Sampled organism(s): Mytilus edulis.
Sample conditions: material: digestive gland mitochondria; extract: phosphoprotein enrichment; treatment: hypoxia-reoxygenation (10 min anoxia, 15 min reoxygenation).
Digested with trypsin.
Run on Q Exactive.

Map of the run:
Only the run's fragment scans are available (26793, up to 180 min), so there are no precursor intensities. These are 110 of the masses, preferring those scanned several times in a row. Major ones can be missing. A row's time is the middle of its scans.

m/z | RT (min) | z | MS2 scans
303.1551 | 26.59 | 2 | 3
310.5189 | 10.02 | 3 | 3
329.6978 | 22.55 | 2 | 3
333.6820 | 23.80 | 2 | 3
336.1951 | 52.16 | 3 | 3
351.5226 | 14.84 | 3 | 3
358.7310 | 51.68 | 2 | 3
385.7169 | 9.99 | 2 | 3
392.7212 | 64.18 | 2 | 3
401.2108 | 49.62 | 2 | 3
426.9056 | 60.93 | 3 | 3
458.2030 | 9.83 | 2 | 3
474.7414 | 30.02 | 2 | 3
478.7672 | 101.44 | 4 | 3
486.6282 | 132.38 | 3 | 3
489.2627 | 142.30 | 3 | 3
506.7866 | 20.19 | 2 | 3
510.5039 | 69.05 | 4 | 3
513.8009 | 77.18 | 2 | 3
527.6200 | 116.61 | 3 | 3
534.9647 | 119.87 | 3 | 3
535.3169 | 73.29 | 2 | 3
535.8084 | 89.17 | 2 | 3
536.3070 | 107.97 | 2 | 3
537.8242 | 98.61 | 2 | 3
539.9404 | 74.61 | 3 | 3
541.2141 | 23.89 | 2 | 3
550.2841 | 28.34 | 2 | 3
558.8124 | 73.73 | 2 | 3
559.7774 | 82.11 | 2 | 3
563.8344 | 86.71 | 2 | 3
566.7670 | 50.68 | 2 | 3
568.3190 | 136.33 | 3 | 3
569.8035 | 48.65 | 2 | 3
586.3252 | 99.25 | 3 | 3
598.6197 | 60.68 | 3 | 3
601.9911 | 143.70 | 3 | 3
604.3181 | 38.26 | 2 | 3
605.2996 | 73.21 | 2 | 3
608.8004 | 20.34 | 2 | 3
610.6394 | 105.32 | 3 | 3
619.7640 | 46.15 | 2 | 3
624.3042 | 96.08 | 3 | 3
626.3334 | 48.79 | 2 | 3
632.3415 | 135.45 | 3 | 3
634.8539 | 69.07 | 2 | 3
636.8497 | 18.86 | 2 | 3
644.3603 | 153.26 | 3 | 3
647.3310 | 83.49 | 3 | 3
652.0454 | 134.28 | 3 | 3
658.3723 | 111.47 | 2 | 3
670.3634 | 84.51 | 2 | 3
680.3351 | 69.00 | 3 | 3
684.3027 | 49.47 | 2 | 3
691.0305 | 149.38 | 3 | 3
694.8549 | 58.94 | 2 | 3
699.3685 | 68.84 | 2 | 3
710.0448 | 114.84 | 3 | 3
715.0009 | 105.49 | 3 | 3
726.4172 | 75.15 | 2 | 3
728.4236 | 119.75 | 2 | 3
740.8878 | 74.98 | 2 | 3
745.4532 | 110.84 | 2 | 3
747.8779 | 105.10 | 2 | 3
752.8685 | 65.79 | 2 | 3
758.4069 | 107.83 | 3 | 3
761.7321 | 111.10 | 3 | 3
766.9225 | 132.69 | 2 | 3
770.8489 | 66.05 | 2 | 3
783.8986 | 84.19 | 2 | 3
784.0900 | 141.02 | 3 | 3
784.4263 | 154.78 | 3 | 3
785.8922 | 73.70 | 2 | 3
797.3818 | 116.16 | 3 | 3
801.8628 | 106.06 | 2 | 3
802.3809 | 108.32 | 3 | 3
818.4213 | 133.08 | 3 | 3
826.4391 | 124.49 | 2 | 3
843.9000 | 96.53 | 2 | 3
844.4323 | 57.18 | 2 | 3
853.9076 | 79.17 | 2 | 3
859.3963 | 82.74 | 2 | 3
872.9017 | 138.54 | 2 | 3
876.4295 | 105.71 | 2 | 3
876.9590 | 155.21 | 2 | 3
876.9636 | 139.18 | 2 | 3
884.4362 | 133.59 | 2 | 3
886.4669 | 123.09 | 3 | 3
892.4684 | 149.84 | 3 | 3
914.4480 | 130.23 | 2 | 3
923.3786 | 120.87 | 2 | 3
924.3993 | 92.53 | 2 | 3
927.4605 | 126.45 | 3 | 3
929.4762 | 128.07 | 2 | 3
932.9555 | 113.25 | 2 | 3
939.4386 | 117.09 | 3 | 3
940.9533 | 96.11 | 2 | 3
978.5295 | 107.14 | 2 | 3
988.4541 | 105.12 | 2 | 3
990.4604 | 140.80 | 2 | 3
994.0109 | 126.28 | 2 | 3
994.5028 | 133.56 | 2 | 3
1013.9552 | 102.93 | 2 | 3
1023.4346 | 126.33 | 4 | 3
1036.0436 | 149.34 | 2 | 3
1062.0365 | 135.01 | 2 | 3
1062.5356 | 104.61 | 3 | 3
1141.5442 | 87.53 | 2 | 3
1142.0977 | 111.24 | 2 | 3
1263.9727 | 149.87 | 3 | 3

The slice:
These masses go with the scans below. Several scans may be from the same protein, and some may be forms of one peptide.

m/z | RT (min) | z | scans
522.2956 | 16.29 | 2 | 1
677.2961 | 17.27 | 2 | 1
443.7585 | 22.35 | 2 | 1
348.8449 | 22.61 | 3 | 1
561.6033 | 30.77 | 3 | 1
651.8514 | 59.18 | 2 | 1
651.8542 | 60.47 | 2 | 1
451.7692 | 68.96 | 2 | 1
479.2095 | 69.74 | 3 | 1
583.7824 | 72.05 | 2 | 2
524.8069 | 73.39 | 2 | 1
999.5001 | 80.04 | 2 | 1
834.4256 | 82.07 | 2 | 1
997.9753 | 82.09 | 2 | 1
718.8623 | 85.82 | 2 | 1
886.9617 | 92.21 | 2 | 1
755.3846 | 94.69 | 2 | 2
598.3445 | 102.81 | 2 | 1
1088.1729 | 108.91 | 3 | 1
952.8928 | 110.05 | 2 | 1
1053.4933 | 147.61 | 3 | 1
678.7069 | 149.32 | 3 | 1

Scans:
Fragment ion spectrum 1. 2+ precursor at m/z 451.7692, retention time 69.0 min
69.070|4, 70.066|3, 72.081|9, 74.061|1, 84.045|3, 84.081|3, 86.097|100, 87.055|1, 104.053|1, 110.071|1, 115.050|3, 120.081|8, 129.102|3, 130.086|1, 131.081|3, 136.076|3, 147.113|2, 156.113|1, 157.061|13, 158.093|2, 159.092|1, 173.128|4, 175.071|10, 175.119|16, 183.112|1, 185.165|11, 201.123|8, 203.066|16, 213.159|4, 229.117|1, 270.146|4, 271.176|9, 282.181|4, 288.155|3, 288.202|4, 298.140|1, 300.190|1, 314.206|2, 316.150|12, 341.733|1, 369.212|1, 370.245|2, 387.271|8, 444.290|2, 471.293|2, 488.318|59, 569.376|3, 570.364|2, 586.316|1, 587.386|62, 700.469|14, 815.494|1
Interpretation: SDIVTVLR [99%]
Interpreted peaks: 72.081 immonium V, 74.061 immonium T, 86.097 immonium L/I, 158.093 y1-17, 173.128 internal-VT-28, 175.071 a2, 175.119 y1, 183.112 internal-VT-18, 185.165 internal-IV-28, 201.123 internal-VT, 203.066 b2, 213.159 internal-IV, 229.117 internal-DI, 271.176 y2-17, 282.181 internal-VTV-18, 288.155 a3, 288.202 y2, 298.140 b3-18, 300.190 internal-VTV, 314.206 internal-IVT, 316.150 b3, 341.733 y6-18^2, 370.245 y3-17, 387.271 y3, 471.293 y4-17, 488.318 y4, 569.376 y5-18, 570.364 y5-17, 587.386 y5, 700.469 y6, 815.494 y7

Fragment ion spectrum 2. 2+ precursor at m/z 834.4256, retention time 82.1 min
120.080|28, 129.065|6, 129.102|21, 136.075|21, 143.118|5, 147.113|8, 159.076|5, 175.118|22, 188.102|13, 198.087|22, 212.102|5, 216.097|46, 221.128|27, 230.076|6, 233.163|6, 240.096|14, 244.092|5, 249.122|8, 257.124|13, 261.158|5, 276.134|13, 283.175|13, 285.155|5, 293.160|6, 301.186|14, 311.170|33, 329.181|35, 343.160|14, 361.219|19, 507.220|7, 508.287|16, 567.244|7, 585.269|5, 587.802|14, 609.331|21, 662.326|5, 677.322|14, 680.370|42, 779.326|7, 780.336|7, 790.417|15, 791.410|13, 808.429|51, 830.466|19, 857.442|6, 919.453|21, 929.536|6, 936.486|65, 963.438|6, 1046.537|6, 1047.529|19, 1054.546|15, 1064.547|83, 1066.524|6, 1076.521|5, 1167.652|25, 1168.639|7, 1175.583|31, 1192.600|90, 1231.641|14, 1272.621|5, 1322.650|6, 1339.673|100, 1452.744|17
Interpretation: NTLFQQQQATFSVR [99%]
Interpreted peaks: 120.080 immonium F, 175.118 y1, 188.102 a2, 198.087 b2-18, 216.097 b2, 221.128 internal-TF-28, 233.163 internal-LF-28, 249.122 internal-TF, 257.124 internal-QQ, 261.158 internal-LF, 276.134 internal-FQ, 301.186 a3, 311.170 b3-18, 329.181 b3, 361.219 y3, 508.287 y4, 587.802 y10-18^2, 609.331 y5, 680.370 y6, 790.417 y7-18, 791.410 y7-17, 808.429 y7, 919.453 y8-17, 936.486 y8, 1046.537 y9-18, 1047.529 y9-17, 1064.547 y9, 1175.583 y10-17, 1192.600 y10, 1322.650 y11-17, 1339.673 y11, 1452.744 y12

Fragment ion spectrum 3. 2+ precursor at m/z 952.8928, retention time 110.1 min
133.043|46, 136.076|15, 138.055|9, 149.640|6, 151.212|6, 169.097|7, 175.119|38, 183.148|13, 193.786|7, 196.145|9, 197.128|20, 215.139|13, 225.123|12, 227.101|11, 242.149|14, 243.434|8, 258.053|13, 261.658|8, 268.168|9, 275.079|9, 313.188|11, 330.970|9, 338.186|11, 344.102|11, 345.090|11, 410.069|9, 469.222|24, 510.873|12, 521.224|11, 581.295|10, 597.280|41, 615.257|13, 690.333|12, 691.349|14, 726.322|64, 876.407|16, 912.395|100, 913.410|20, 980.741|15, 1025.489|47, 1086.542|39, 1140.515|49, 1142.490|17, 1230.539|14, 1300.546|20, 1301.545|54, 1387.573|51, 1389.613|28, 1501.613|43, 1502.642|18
Interpretation: ELC[Carbamidomethyl]NSC[Carbamidomethyl]DLWEQMYR as its M+1 isotope [99%]
Interpreted peaks: 133.043 immonium C(cam), 136.076 immonium Y, 175.119 y1, 215.139 a2, 225.123 b2-18, 275.079 internal-C[Carbamidomethyl]N, 338.186 y2, 469.222 y3, 597.280 y4, 726.322 y5, 912.395 y6, 1025.489 y7, 1140.515 y8, 1300.546 y9, 1301.545 y9 iso1, 1387.573 y10, 1501.613 y11

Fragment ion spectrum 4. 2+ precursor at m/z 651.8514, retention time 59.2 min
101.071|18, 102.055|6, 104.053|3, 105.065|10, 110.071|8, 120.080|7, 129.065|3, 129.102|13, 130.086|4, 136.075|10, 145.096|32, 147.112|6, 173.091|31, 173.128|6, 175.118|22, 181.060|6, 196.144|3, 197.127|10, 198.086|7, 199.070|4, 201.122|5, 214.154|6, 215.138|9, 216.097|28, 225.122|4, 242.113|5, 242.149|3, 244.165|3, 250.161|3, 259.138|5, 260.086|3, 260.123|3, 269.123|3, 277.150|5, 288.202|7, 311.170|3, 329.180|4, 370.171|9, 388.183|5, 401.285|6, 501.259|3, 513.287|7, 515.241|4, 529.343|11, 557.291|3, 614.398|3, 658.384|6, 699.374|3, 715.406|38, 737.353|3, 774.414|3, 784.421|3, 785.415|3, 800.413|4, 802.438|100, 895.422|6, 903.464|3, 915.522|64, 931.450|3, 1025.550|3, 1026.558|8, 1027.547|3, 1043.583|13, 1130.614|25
Interpretation: TASQLSGEQLIR [99%]
Interpreted peaks: 101.071 immonium Q, 102.055 immonium E, 145.096 a2, 173.091 b2, 173.128 internal-LS-28, 175.118 y1, 198.086 internal-SQ-18, 201.122 internal-LS, 214.154 internal-QL-28, 216.097 internal-SQ, 242.113 b3-18, 242.149 internal-QL, 260.123 b3, 288.202 y2, 311.170 internal-SQL-18, 329.180 internal-SQL, 370.171 b4-18, 388.183 b4, 401.285 y3, 501.259 b5, 513.287 y9-18^2, 529.343 y4, 557.291 y10-17^2, 658.384 y5, 715.406 y6, 784.421 y7-18, 785.415 y7-17, 802.438 y7, 915.522 y8, 1026.558 y9-17, 1043.583 y9, 1130.614 y10

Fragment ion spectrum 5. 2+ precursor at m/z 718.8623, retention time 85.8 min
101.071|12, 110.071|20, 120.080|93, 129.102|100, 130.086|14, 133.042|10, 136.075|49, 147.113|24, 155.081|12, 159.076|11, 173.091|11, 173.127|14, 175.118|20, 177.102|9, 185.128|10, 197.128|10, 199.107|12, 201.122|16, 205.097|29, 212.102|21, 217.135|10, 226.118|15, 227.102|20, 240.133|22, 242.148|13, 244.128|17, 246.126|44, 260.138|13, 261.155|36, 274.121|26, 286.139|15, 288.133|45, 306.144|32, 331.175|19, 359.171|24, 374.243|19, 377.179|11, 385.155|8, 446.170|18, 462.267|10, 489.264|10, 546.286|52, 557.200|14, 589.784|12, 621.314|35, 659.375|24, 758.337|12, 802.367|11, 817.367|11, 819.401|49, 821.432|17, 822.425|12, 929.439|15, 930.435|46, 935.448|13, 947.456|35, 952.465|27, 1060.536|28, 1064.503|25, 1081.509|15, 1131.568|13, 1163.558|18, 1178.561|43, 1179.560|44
Interpretation: FGTALQC[Carbamidomethyl]IGDINK [99%]
Interpreted peaks: 101.071 immonium Q, 120.080 immonium F, 129.102 y1-18, 130.086 y1-17, 133.042 immonium C(cam), 147.113 y1, 155.081 internal-TA-18, 159.076 internal-GT, 173.091 internal-TA, 177.102 a2, 185.128 internal-AL, 205.097 b2, 242.148 internal-LQ, 244.128 y2-17, 246.126 internal-C[Carbamidomethyl]I-28, 261.155 y2, 274.121 internal-C[Carbamidomethyl]I, 286.139 internal-IGD, 288.133 b3-18, 306.144 b3, 359.171 b4-18, 374.243 y3, 377.179 b4, 446.170 internal-C[Carbamidomethyl]IGD, 489.264 y4, 546.286 y5, 659.375 y6, 802.367 y7-17, 819.401 y7, 929.439 y8-18, 930.435 b9-18, 947.456 y8, 1060.536 y9, 1131.568 y10

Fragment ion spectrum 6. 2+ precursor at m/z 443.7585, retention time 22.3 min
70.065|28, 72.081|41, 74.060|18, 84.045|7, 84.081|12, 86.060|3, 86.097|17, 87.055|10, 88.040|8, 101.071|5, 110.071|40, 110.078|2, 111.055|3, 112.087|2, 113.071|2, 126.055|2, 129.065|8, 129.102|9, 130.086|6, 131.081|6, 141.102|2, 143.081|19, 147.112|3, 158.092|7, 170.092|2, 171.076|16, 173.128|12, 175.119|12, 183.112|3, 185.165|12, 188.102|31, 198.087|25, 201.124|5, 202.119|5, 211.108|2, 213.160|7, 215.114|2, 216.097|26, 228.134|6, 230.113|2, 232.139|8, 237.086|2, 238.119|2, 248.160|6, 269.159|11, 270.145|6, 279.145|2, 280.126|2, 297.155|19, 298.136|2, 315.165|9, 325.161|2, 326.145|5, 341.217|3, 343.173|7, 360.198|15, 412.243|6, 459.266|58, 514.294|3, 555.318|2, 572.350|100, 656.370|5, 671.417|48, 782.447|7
Interpretation: NTVIVQGR [99%]
Interpreted peaks: 72.081 immonium V, 74.060 immonium T, 84.045 immonium Q-17, 86.097 immonium L/I, 87.055 a1, 101.071 immonium Q, 112.087 immonium R-17, 158.092 y1-17, 173.128 internal-TV-28, 175.119 y1, 183.112 internal-TV-18, 185.165 internal-VI-28, 188.102 a2, 198.087 b2-18, 201.124 internal-TV, 213.160 internal-VI, 215.114 y2-17, 216.097 b2, 228.134 internal-VQ, 232.139 y2, 297.155 b3-18, 298.136 b3-17, 315.165 b3, 341.217 internal-IVQ, 343.173 y3-17, 360.198 y3, 459.266 y4, 555.318 y5-17, 572.350 y5, 671.417 y6

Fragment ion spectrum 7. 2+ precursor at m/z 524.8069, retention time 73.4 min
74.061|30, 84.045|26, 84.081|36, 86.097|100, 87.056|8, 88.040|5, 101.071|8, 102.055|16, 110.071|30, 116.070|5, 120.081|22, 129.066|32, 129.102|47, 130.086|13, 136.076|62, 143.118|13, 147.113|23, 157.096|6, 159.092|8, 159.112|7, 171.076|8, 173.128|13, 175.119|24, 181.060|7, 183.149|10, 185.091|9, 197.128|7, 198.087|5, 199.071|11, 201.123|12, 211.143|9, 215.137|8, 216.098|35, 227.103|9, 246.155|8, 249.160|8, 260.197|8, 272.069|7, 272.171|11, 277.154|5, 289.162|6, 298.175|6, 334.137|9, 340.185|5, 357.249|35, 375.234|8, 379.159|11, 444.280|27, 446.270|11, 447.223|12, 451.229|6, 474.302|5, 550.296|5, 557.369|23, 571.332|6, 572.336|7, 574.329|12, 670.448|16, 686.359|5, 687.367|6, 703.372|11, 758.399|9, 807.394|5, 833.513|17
Interpretation: TNYIISPLK [99%]
Interpreted peaks: 74.061 a1, 84.081 immonium K-17, 86.097 immonium L/I, 87.056 immonium N, 129.102 y1-18, 130.086 y1-17, 136.076 immonium Y, 147.113 y1, 157.096 internal-SP-28, 173.128 internal-IS-28, 183.149 internal-PL-28, 185.091 internal-SP, 198.087 b2-18, 199.071 b2-17, 201.123 internal-IS, 211.143 internal-PL, 216.098 b2, 249.160 internal-YI-28, 260.197 y2, 277.154 internal-YI, 298.175 internal-ISP, 357.249 y3, 379.159 b3, 444.280 y4, 557.369 y5, 670.448 y6, 833.513 y7

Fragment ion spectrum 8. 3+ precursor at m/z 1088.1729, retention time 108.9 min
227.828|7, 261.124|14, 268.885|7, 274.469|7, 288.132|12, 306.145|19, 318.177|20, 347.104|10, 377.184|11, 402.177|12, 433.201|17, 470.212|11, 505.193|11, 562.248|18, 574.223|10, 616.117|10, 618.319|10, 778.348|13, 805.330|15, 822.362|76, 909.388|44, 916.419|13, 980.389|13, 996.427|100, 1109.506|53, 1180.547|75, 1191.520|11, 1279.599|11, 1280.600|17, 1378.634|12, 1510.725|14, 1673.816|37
Interpretation: FGTALQC[Carbamidomethyl]IGDINKDGYNDVAISSPYEDNGK as its M+1 isotope [80%]
Interpreted peaks: 261.124 internal-PY, 288.132 b3-18, 306.145 b3, 318.177 y3, 377.184 b4, 402.177 internal-LQC[Carbamidomethyl], 433.201 y4, 505.193 internal-PYED, 562.248 y5, 618.319 b6, 778.348 b7, 805.330 y7-17, 822.362 y7, 909.388 y8, 996.427 y9, 1109.506 y10, 1180.547 y11, 1279.599 y12, 1280.600 y12 iso1

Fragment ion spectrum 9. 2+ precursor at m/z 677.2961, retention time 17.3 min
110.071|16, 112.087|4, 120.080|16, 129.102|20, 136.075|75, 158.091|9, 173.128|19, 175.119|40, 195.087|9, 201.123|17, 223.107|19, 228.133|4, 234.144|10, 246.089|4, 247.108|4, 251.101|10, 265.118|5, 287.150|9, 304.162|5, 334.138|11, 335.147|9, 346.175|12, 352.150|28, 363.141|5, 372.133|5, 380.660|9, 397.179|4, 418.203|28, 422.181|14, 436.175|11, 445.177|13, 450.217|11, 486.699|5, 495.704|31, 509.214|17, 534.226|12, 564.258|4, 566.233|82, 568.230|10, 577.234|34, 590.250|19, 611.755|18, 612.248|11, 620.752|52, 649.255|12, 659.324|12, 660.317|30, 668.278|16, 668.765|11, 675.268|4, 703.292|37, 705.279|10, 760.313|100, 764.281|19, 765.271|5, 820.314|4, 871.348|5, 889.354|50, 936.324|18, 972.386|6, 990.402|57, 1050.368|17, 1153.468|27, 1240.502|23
Interpretation: ISYTEGHGSSC[Carbamidomethyl]R [99%]
Interpreted peaks: 110.071 immonium H, 112.087 immonium R-17, 136.075 immonium Y, 158.091 y1-17, 173.128 a2, 175.119 y1, 195.087 internal-GH, 201.123 b2, 223.107 internal-SY-28, 247.108 internal-YT-18, 251.101 internal-SY, 265.118 internal-YT, 335.147 y2, 346.175 b3-18, 352.150 y6^2, 380.660 y7^2, 422.181 y3, 436.175 y8-18^2, 445.177 y8^2, 486.699 y9-18^2, 495.704 y9^2, 509.214 y4, 566.233 y5, 568.230 y10-18^2, 577.234 y10^2, 620.752 y11^2, 703.292 y6, 760.313 y7, 871.348 y8-18, 889.354 y8, 972.386 y9-18, 990.402 y9, 1153.468 y10, 1240.502 y11

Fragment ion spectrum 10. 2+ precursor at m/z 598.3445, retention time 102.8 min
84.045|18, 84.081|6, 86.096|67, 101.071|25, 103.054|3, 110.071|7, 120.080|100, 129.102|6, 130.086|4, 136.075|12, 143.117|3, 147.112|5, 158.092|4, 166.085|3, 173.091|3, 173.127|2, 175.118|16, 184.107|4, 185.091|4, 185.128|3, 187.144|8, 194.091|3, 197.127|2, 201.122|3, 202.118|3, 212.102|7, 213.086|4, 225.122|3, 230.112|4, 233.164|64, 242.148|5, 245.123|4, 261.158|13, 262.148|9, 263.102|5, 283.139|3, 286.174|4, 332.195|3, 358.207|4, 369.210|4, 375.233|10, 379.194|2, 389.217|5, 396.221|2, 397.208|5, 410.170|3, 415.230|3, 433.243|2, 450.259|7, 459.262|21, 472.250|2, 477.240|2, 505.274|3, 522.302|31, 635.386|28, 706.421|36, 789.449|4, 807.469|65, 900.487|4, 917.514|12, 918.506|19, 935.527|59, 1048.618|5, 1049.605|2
Interpretation: FLQTALFLSR [99%]
Interpreted peaks: 84.045 immonium Q-17, 86.096 immonium L/I, 101.071 immonium Q, 120.080 immonium F, 158.092 y1-17, 173.091 internal-TA, 173.127 internal-LS-28, 175.118 y1, 185.128 internal-AL, 201.122 internal-LS, 202.118 internal-QT-28, 212.102 internal-QT-18, 230.112 internal-QT, 233.164 a2, 242.148 internal-LQ, 245.123 y2-17, 261.158 b2, 262.148 y2, 286.174 internal-TAL, 332.195 internal-ALF, 358.207 y3-17, 375.233 y3, 389.217 b3, 433.243 internal-TALF, 459.262 y8-18^2, 472.250 b4-18, 505.274 y4-17, 522.302 y4, 635.386 y5, 706.421 y6, 807.469 y7, 917.514 b8-17, 918.506 y8-17, 935.527 y8, 1048.618 y9

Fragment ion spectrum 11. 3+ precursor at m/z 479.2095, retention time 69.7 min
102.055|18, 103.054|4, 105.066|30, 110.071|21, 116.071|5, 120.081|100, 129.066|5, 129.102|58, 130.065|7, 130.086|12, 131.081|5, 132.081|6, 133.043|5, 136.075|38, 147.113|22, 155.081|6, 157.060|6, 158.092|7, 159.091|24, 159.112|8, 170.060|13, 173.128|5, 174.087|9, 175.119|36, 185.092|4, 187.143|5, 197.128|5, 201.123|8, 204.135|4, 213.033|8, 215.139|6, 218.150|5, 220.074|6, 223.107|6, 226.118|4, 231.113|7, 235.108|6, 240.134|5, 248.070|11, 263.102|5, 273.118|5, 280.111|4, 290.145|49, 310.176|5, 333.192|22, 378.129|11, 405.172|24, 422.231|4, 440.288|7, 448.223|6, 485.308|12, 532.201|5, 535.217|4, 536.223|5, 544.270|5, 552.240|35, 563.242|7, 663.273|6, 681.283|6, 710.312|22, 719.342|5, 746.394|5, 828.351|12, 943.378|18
Interpretation: NSYKDFEFDDR [99%]
Interpreted peaks: 102.055 immonium E, 120.081 immonium F, 136.075 immonium Y, 158.092 y1-17, 174.087 a2, 175.119 y1, 235.108 internal-DF-28, 263.102 internal-DF, 273.118 y2-17, 290.145 y2, 378.129 internal-FDD, 405.172 y3, 535.217 y4-17, 552.240 y4, 663.273 y5-18, 681.283 y5, 828.351 y6, 943.378 y7

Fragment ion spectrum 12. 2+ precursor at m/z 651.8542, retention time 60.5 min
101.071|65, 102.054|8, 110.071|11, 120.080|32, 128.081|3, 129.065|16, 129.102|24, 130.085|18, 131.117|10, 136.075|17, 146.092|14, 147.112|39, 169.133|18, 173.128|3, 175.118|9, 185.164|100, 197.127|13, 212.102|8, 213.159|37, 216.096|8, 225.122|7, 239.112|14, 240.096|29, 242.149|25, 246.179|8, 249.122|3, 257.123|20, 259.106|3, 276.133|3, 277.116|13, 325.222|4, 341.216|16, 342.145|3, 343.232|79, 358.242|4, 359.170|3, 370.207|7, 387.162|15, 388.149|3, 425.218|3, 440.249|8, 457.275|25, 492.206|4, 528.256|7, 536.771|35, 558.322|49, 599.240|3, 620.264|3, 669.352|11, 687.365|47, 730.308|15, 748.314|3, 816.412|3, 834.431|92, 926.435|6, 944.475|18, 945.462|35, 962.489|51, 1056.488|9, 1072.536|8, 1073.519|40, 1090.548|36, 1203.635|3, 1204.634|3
Interpretation: VLQQFETNPVK [99%]
Interpreted peaks: 101.071 immonium Q, 102.054 immonium E, 120.080 immonium F, 129.102 y1-18, 130.085 y1-17, 147.112 y1, 169.133 internal-PV-28, 185.164 a2, 197.127 internal-PV, 212.102 internal-NP, 213.159 b2, 216.096 internal-TN, 242.149 internal-LQ, 246.179 y2, 249.122 internal-FE-28, 257.123 internal-QQ, 259.106 internal-FE-18, 276.133 internal-QF, 277.116 internal-FE, 325.222 y3-18, 341.216 b3, 343.232 y3, 370.207 internal-LQQ, 440.249 y4-17, 457.275 y4, 492.206 internal-FETN, 536.771 y9-18^2, 558.322 y5, 669.352 y6-18, 687.365 y6, 834.431 y7, 944.475 y8-18, 945.462 y8-17, 962.489 y8, 1072.536 y9-18, 1073.519 y9-17, 1090.548 y9, 1203.635 y10, 1204.634 y10 iso1

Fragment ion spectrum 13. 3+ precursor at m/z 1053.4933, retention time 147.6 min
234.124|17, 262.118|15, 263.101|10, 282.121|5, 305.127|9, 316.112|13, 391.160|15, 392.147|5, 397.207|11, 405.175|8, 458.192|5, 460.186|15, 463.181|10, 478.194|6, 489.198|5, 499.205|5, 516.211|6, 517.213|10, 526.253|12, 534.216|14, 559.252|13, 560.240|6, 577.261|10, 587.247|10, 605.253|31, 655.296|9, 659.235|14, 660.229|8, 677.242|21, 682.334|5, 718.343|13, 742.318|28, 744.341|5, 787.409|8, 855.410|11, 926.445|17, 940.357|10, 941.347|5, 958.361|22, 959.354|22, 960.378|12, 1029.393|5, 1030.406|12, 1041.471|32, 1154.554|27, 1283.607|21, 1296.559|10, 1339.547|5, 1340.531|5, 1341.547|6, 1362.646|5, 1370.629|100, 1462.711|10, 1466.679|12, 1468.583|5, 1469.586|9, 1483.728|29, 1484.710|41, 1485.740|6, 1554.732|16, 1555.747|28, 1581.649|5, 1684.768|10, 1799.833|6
Interpretation: unknown

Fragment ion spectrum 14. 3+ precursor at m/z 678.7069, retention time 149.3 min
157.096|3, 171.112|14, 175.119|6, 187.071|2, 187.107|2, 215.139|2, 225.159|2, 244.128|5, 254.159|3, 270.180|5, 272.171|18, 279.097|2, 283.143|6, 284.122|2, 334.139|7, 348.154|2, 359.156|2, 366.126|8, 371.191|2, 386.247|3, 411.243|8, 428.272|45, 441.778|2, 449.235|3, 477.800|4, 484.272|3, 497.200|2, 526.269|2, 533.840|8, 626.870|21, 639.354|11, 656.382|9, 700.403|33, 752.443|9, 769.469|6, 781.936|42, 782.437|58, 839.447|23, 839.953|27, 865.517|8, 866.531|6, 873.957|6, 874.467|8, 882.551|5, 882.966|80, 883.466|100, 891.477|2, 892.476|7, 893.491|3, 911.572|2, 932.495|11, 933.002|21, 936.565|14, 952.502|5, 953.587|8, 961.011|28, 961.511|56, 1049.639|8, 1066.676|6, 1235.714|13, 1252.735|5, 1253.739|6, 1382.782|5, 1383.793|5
Interpretation: LGVSDYFGEIALILDRPR [99%]
Interpreted peaks: 157.096 internal-GV, 171.112 b2, 175.119 y1, 187.071 internal-GE, 187.107 internal-VS, 244.128 internal-GVS, 254.159 y2-18, 270.180 b3, 272.171 y2, 279.097 internal-DY, 334.139 internal-FGE, 359.156 internal-GVSD, 366.126 internal-SDY, 371.191 internal-GEIA, 411.243 y3-17, 428.272 y3, 441.778 y7^2, 497.200 internal-YFGE, 526.269 y4-17, 533.840 y9^2, 626.870 y11^2, 639.354 y5-17, 656.382 y5, 700.403 y12^2, 752.443 y6-17, 769.469 y6, 781.936 y13^2, 782.437 y13^2 iso1, 839.447 y14^2, 839.953 y14^2 iso1, 865.517 y7-17, 873.957 y15-18^2, 882.551 y7, 882.966 y15^2, 883.466 y15^2 iso1, 932.495 y16^2, 933.002 y16^2 iso1, 936.565 y8-17, 952.502 y17-17^2, 953.587 y8, 961.011 y17^2, 961.511 y17^2 iso1, 1049.639 y9-17, 1066.676 y9, 1235.714 y11-17, 1252.735 y11, 1253.739 y11 iso1, 1382.782 y12-17, 1383.793 y12-17 iso1

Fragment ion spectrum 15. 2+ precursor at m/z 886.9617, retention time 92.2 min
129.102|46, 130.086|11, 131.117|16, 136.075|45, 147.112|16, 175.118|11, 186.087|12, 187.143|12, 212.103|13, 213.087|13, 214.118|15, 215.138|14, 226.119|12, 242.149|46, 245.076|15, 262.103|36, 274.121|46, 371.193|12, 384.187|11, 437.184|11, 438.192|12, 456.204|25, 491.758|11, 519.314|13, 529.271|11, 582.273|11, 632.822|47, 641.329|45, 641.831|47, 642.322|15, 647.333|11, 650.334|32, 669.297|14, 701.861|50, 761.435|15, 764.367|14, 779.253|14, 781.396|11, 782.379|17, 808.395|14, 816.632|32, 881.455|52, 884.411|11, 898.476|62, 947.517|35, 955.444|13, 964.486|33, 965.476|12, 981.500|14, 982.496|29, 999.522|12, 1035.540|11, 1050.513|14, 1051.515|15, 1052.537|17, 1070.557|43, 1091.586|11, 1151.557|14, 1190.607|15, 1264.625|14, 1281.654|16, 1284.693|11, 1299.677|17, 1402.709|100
Interpretation: AGLEPDDKWELASTLK [90%]
Interpreted peaks: 129.102 y1-18, 130.086 y1-17, 147.112 y1, 242.149 b3, 371.193 b4, 456.204 internal-PDDK, 519.314 y5, 701.861 y12^2, 761.435 y7, 808.395 b8-18, 947.517 y8, 1402.709 y12

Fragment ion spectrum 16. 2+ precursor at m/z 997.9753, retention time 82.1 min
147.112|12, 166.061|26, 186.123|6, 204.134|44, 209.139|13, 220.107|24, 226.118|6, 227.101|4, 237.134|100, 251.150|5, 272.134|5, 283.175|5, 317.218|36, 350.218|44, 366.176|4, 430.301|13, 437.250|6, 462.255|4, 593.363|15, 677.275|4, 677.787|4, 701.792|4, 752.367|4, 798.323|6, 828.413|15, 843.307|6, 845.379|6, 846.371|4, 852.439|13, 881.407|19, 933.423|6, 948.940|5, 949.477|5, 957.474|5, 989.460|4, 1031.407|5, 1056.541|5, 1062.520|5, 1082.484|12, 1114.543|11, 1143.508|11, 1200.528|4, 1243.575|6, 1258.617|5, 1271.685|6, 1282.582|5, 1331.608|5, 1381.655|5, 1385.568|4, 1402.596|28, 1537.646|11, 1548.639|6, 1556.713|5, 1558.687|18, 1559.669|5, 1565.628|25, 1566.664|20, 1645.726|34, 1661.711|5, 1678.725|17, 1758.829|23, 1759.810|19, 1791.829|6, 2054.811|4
Interpretation: VHLSSNNEDFGSDYIIGK [99%]
Interpreted peaks: 147.112 y1, 186.123 y2-18, 204.134 y2, 209.139 a2, 237.134 b2, 251.150 internal-HL, 317.218 y3, 350.218 b3, 430.301 y4, 437.250 b4, 593.363 y5, 701.792 b13^2, 752.367 b7, 852.439 y8, 881.407 b8, 989.460 precursor-17^2, 1114.543 y10, 1143.508 b10, 1200.528 b11, 1243.575 y11, 1385.568 b13-17, 1402.596 b13, 1537.646 a14, 1548.639 b14-17, 1558.687 y14, 1565.628 b14, 1645.726 y15, 1661.711 b15-17, 1678.725 b15, 1758.829 y16, 1791.829 b16

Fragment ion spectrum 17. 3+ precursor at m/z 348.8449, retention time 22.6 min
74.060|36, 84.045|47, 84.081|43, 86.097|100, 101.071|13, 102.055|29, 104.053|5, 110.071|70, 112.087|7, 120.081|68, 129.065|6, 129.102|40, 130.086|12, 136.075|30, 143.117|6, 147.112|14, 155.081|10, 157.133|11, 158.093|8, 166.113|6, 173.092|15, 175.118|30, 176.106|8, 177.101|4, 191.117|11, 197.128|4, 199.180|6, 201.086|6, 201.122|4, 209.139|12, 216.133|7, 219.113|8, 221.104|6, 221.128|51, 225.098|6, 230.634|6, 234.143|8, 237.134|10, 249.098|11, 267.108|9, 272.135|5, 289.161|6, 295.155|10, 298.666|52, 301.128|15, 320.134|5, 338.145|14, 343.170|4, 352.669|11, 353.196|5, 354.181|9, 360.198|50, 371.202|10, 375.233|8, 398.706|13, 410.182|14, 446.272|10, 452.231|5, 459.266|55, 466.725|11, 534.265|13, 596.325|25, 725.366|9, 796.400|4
Interpretation: TFAEHVANR [99%]
Interpreted peaks: 74.060 a1, 84.045 immonium E-18, 102.055 immonium E, 110.071 immonium H, 112.087 immonium R-17, 120.081 immonium F, 158.093 y1-17, 173.092 internal-AE-28, 175.118 y1, 191.117 internal-FA-28, 201.086 internal-AE, 209.139 internal-HV-28, 219.113 internal-FA, 221.128 a2, 237.134 internal-HV, 249.098 internal-EH-18, 267.108 internal-EH, 272.135 y2-17, 289.161 y2, 298.666 y5^2, 320.134 internal-AEH-18, 338.145 internal-AEH, 343.170 b6^2, 354.181 y6-18^2, 360.198 y3, 398.706 y7^2, 459.266 y4, 596.325 y5, 725.366 y6, 796.400 y7

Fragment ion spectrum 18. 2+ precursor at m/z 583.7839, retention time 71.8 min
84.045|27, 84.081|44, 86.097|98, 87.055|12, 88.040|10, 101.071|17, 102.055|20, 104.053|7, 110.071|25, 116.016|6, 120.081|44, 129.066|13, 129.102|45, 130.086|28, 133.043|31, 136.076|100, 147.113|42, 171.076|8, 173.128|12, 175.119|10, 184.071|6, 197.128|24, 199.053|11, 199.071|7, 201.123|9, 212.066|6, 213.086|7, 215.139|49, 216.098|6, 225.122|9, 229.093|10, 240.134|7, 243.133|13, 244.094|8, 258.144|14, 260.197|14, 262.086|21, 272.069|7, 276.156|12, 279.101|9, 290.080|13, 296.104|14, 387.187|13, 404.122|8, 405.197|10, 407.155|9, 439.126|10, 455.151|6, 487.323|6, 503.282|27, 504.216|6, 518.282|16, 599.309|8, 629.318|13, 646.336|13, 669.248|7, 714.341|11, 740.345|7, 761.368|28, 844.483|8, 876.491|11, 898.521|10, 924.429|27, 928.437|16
Interpretation: ELYDQLEEK [99%]
Interpreted peaks: 84.045 immonium E-18, 84.081 immonium K-17, 86.097 immonium L/I, 88.040 immonium D, 101.071 immonium Q, 102.055 a1, 129.102 y1-18, 130.086 y1-17, 136.076 immonium Y, 147.113 y1, 215.139 a2, 216.098 internal-DQ-28, 225.122 b2-18, 243.133 b2, 244.094 internal-DQ, 258.144 y2-18, 276.156 y2, 387.187 y3-18, 405.197 y3, 407.155 internal-YDQ, 518.282 y4, 629.318 y5-17, 646.336 y5, 761.368 y6, 924.429 y7

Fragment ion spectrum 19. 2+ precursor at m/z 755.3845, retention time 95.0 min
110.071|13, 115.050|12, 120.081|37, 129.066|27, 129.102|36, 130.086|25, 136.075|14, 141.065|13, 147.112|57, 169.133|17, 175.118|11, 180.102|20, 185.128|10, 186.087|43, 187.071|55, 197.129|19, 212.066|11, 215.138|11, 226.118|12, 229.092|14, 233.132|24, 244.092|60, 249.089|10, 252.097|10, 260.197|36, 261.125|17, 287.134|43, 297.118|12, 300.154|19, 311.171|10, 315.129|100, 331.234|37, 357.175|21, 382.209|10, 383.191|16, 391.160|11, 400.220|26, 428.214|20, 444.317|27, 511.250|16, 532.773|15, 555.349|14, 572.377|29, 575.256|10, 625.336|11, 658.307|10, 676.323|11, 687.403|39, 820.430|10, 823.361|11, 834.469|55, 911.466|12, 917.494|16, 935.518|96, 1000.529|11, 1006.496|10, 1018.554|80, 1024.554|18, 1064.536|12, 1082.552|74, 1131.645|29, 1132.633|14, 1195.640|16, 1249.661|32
Interpretation: AGGEIM[Oxidation]TFDQLALK [99%]
Interpreted peaks: 115.050 internal-GG, 120.081 immonium F, 129.066 b2, 129.102 y1-18, 130.086 y1-17, 147.112 y1, 185.128 internal-LA, 186.087 b3, 187.071 internal-GE, 233.132 internal-IM[Oxidation]-28, 244.092 internal-DQ, 249.089 internal-M[Oxidation]T, 260.197 y2, 261.125 internal-IM[Oxidation], 287.134 a4, 297.118 b4-18, 300.154 internal-GEI, 315.129 b4, 331.234 y3, 357.175 internal-DQL, 391.160 internal-FDQ, 400.220 a5, 428.214 b5, 444.317 y4, 511.250 b6-64, 532.773 y9-18^2, 555.349 y5-17, 572.377 y5, 687.403 y6, 823.361 b8, 834.469 y7, 935.518 y8, 1018.554 y9-64, 1064.536 y9-18, 1082.552 y9, 1131.645 y10-64, 1195.640 y10

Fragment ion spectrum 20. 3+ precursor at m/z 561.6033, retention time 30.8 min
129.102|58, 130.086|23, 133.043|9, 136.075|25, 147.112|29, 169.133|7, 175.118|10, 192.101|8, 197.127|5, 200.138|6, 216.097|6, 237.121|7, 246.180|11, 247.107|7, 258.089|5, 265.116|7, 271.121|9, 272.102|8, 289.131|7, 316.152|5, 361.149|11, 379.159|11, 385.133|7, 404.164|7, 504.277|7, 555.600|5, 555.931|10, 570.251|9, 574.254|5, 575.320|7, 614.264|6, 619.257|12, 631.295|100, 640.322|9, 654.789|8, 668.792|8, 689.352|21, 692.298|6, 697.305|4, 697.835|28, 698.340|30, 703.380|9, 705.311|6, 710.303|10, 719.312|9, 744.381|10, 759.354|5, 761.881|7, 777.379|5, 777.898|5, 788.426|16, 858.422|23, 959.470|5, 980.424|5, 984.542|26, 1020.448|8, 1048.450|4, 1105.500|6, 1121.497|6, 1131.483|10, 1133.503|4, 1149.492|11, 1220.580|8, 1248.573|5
Interpretation: C[Carbamidomethyl]KDEQYRPC[Carbamidomethyl]VTVK [99%]
Interpreted peaks: 129.102 y1-18, 130.086 y1-17, 133.043 a1, 136.075 immonium Y, 147.112 y1, 246.180 y2, 271.121 b2-18, 272.102 b2-17, 289.131 b2, 404.164 b3, 555.600 precursor-18^3, 555.931 precursor-17^3, 619.257 b9^2, 640.322 y10^2, 668.792 b10^2, 697.835 y11^2, 698.340 y11^2 iso1, 703.380 y6, 710.303 b11-18^2, 719.312 b11^2, 761.881 y12^2, 980.424 b7

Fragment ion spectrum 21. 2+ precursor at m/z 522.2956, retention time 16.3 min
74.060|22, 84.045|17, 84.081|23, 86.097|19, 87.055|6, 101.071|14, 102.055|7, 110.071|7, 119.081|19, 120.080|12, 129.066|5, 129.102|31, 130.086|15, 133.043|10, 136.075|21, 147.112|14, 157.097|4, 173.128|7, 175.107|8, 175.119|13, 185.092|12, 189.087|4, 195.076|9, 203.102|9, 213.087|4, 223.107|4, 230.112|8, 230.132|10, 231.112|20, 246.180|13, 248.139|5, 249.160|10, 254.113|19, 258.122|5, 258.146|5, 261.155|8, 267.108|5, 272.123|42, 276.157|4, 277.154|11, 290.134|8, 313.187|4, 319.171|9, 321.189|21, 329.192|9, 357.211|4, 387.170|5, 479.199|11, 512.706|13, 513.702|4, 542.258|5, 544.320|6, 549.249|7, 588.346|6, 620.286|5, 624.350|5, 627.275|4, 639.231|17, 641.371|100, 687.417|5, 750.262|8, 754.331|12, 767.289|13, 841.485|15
Interpretation: TTSIPSKPGR [99%]
Interpreted peaks: 74.060 a1, 84.081 immonium K-17, 86.097 immonium L/I, 175.107 a2, 175.119 y1, 185.092 b2-18, 203.102 b2, 272.123 b3-18, 290.134 b3, 313.187 internal-PSK, 321.189 y6^2, 329.192 y3, 544.320 y5, 624.350 y6-17, 641.371 y6, 841.485 y8

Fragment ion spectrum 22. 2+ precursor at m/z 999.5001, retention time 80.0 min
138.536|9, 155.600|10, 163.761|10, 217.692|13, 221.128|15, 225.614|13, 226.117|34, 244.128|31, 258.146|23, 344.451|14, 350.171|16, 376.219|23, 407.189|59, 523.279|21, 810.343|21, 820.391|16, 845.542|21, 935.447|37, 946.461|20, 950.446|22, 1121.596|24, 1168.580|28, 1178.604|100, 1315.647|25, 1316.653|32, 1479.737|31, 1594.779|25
Interpretation: GSVYIYHGGPTELTFTQK [90%]
Interpreted peaks: 226.117 b3-18, 244.128 b3, 258.146 y2-17, 350.171 internal-SVY, 376.219 y3, 407.189 b4, 523.279 y4, 820.391 b7, 1121.596 y10, 1178.604 y11, 1315.647 y12, 1316.653 y12 iso1

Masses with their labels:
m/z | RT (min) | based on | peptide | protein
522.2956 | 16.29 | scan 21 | TTSIPSKPGR | Integrin alpha second immunoglobulin-like domain-containing protein (A0A8S3UYC4)
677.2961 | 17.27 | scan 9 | ISYTEGHGSSC[Carbamidomethyl]R | Uncharacterized protein (A0A8S3PM81)
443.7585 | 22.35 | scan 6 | NTVIVQGR | RP-L18e (A0A8S3Q5A9)
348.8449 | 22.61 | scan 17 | TFAEHVANR | AnmK (A0A8S3PPN7)
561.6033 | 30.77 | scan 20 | C[Carbamidomethyl]KDEQYRPC[Carbamidomethyl]VTVK | Integrin alpha second immunoglobulin-like domain-containing protein (A0A8S3UYC4)
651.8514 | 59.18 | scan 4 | TASQLSGEQLIR | AnmK (A0A8S3PPN7)
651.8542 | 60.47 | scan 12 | VLQQFETNPVK | Uncharacterized protein (A0A8S3RGU2)
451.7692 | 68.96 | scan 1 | SDIVTVLR | Integrin alpha second immunoglobulin-like domain-containing protein (A0A8S3UYC4)
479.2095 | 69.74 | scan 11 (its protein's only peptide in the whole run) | NSYKDFEFDDR | FBXO36 (A0A8S3RSS7) (rests on one peptide)
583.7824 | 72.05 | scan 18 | ELYDQLEEK | Uncharacterized protein (A0A8S3SAZ6)
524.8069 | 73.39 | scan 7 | TNYIISPLK | Uncharacterized protein (A0A8S3PM81)
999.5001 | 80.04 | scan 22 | GSVYIYHGGPTELTFTQK | Integrin alpha second immunoglobulin-like domain-containing protein (A0A8S3UYC4)
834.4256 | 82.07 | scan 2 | NTLFQQQQATFSVR | Integrin alpha second immunoglobulin-like domain-containing protein (A0A8S3UYC4)
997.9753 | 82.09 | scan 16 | VHLSSNNEDFGSDYIIGK | Integrin alpha second immunoglobulin-like domain-containing protein (A0A8S3UYC4)
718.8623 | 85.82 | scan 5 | FGTALQC[Carbamidomethyl]IGDINK | Integrin alpha second immunoglobulin-like domain-containing protein (A0A8S3UYC4)
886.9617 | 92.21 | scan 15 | AGLEPDDKWELASTLK | Signal peptidase complex subunit 2 (A0A8S3RX54)
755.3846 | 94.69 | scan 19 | AGGEIM[Oxidation]TFDQLALK | RP-L18e (A0A8S3Q5A9)
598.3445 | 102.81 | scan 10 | FLQTALFLSR | Uncharacterized protein (A0A8S3RGU2)
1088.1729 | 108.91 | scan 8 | FGTALQC[Carbamidomethyl]IGDINKDGYNDVAISSPYEDNGK as its M+1 isotope (uncertain) | Integrin alpha second immunoglobulin-like domain-containing protein (A0A8S3UYC4), if the peptide is right
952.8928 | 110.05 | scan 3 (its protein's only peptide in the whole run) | ELC[Carbamidomethyl]NSC[Carbamidomethyl]DLWEQMYR as its M+1 isotope | FBXO36 (A0A8S3RSS7) (rests on one peptide)
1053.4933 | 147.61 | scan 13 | not assigned | -
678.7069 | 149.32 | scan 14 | LGVSDYFGEIALILDRPR | PRKAR (A0A8S3SAD6)

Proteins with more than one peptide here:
- Scans 1, 2, 5, 16, 20, 21 and 22: 7 peptides of Integrin alpha second immunoglobulin-like domain-containing protein (MEDL_62711, A0A8S3UYC4). These scans cover residues 944-956, 974-991, 1029-1036, 1063-1075, 1102-1129 and 1289-1302 of its 2659 residues. Scan 8 may belong here too.
- Scans 3 and 11: 2 peptides of FBXO36 (MEDL_23455, A0A8S3RSS7). These scans cover residues 63-73 and 133-146 of its 202 residues.
- Scans 4 and 17: 2 peptides of AnmK (MEDL_815, A0A8S3PPN7). These scans cover residues 56-67 and 260-268 of its 401 residues.
- Scans 6 and 19: 2 peptides of RP-L18e (MEDL_7091, A0A8S3Q5A9). These scans cover residues 116-129 and 135-142 of its 188 residues.
- Scans 7 and 9: 2 peptides of Uncharacterized protein (MEDL_405, A0A8S3PM81). These scans cover residues 831-839 and 847-858 of its 1079 residues.
- Scans 10 and 12: 2 peptides of Uncharacterized protein (MEDL_22038, A0A8S3RGU2). These scans cover residues 318-327 and 375-385 of its 473 residues.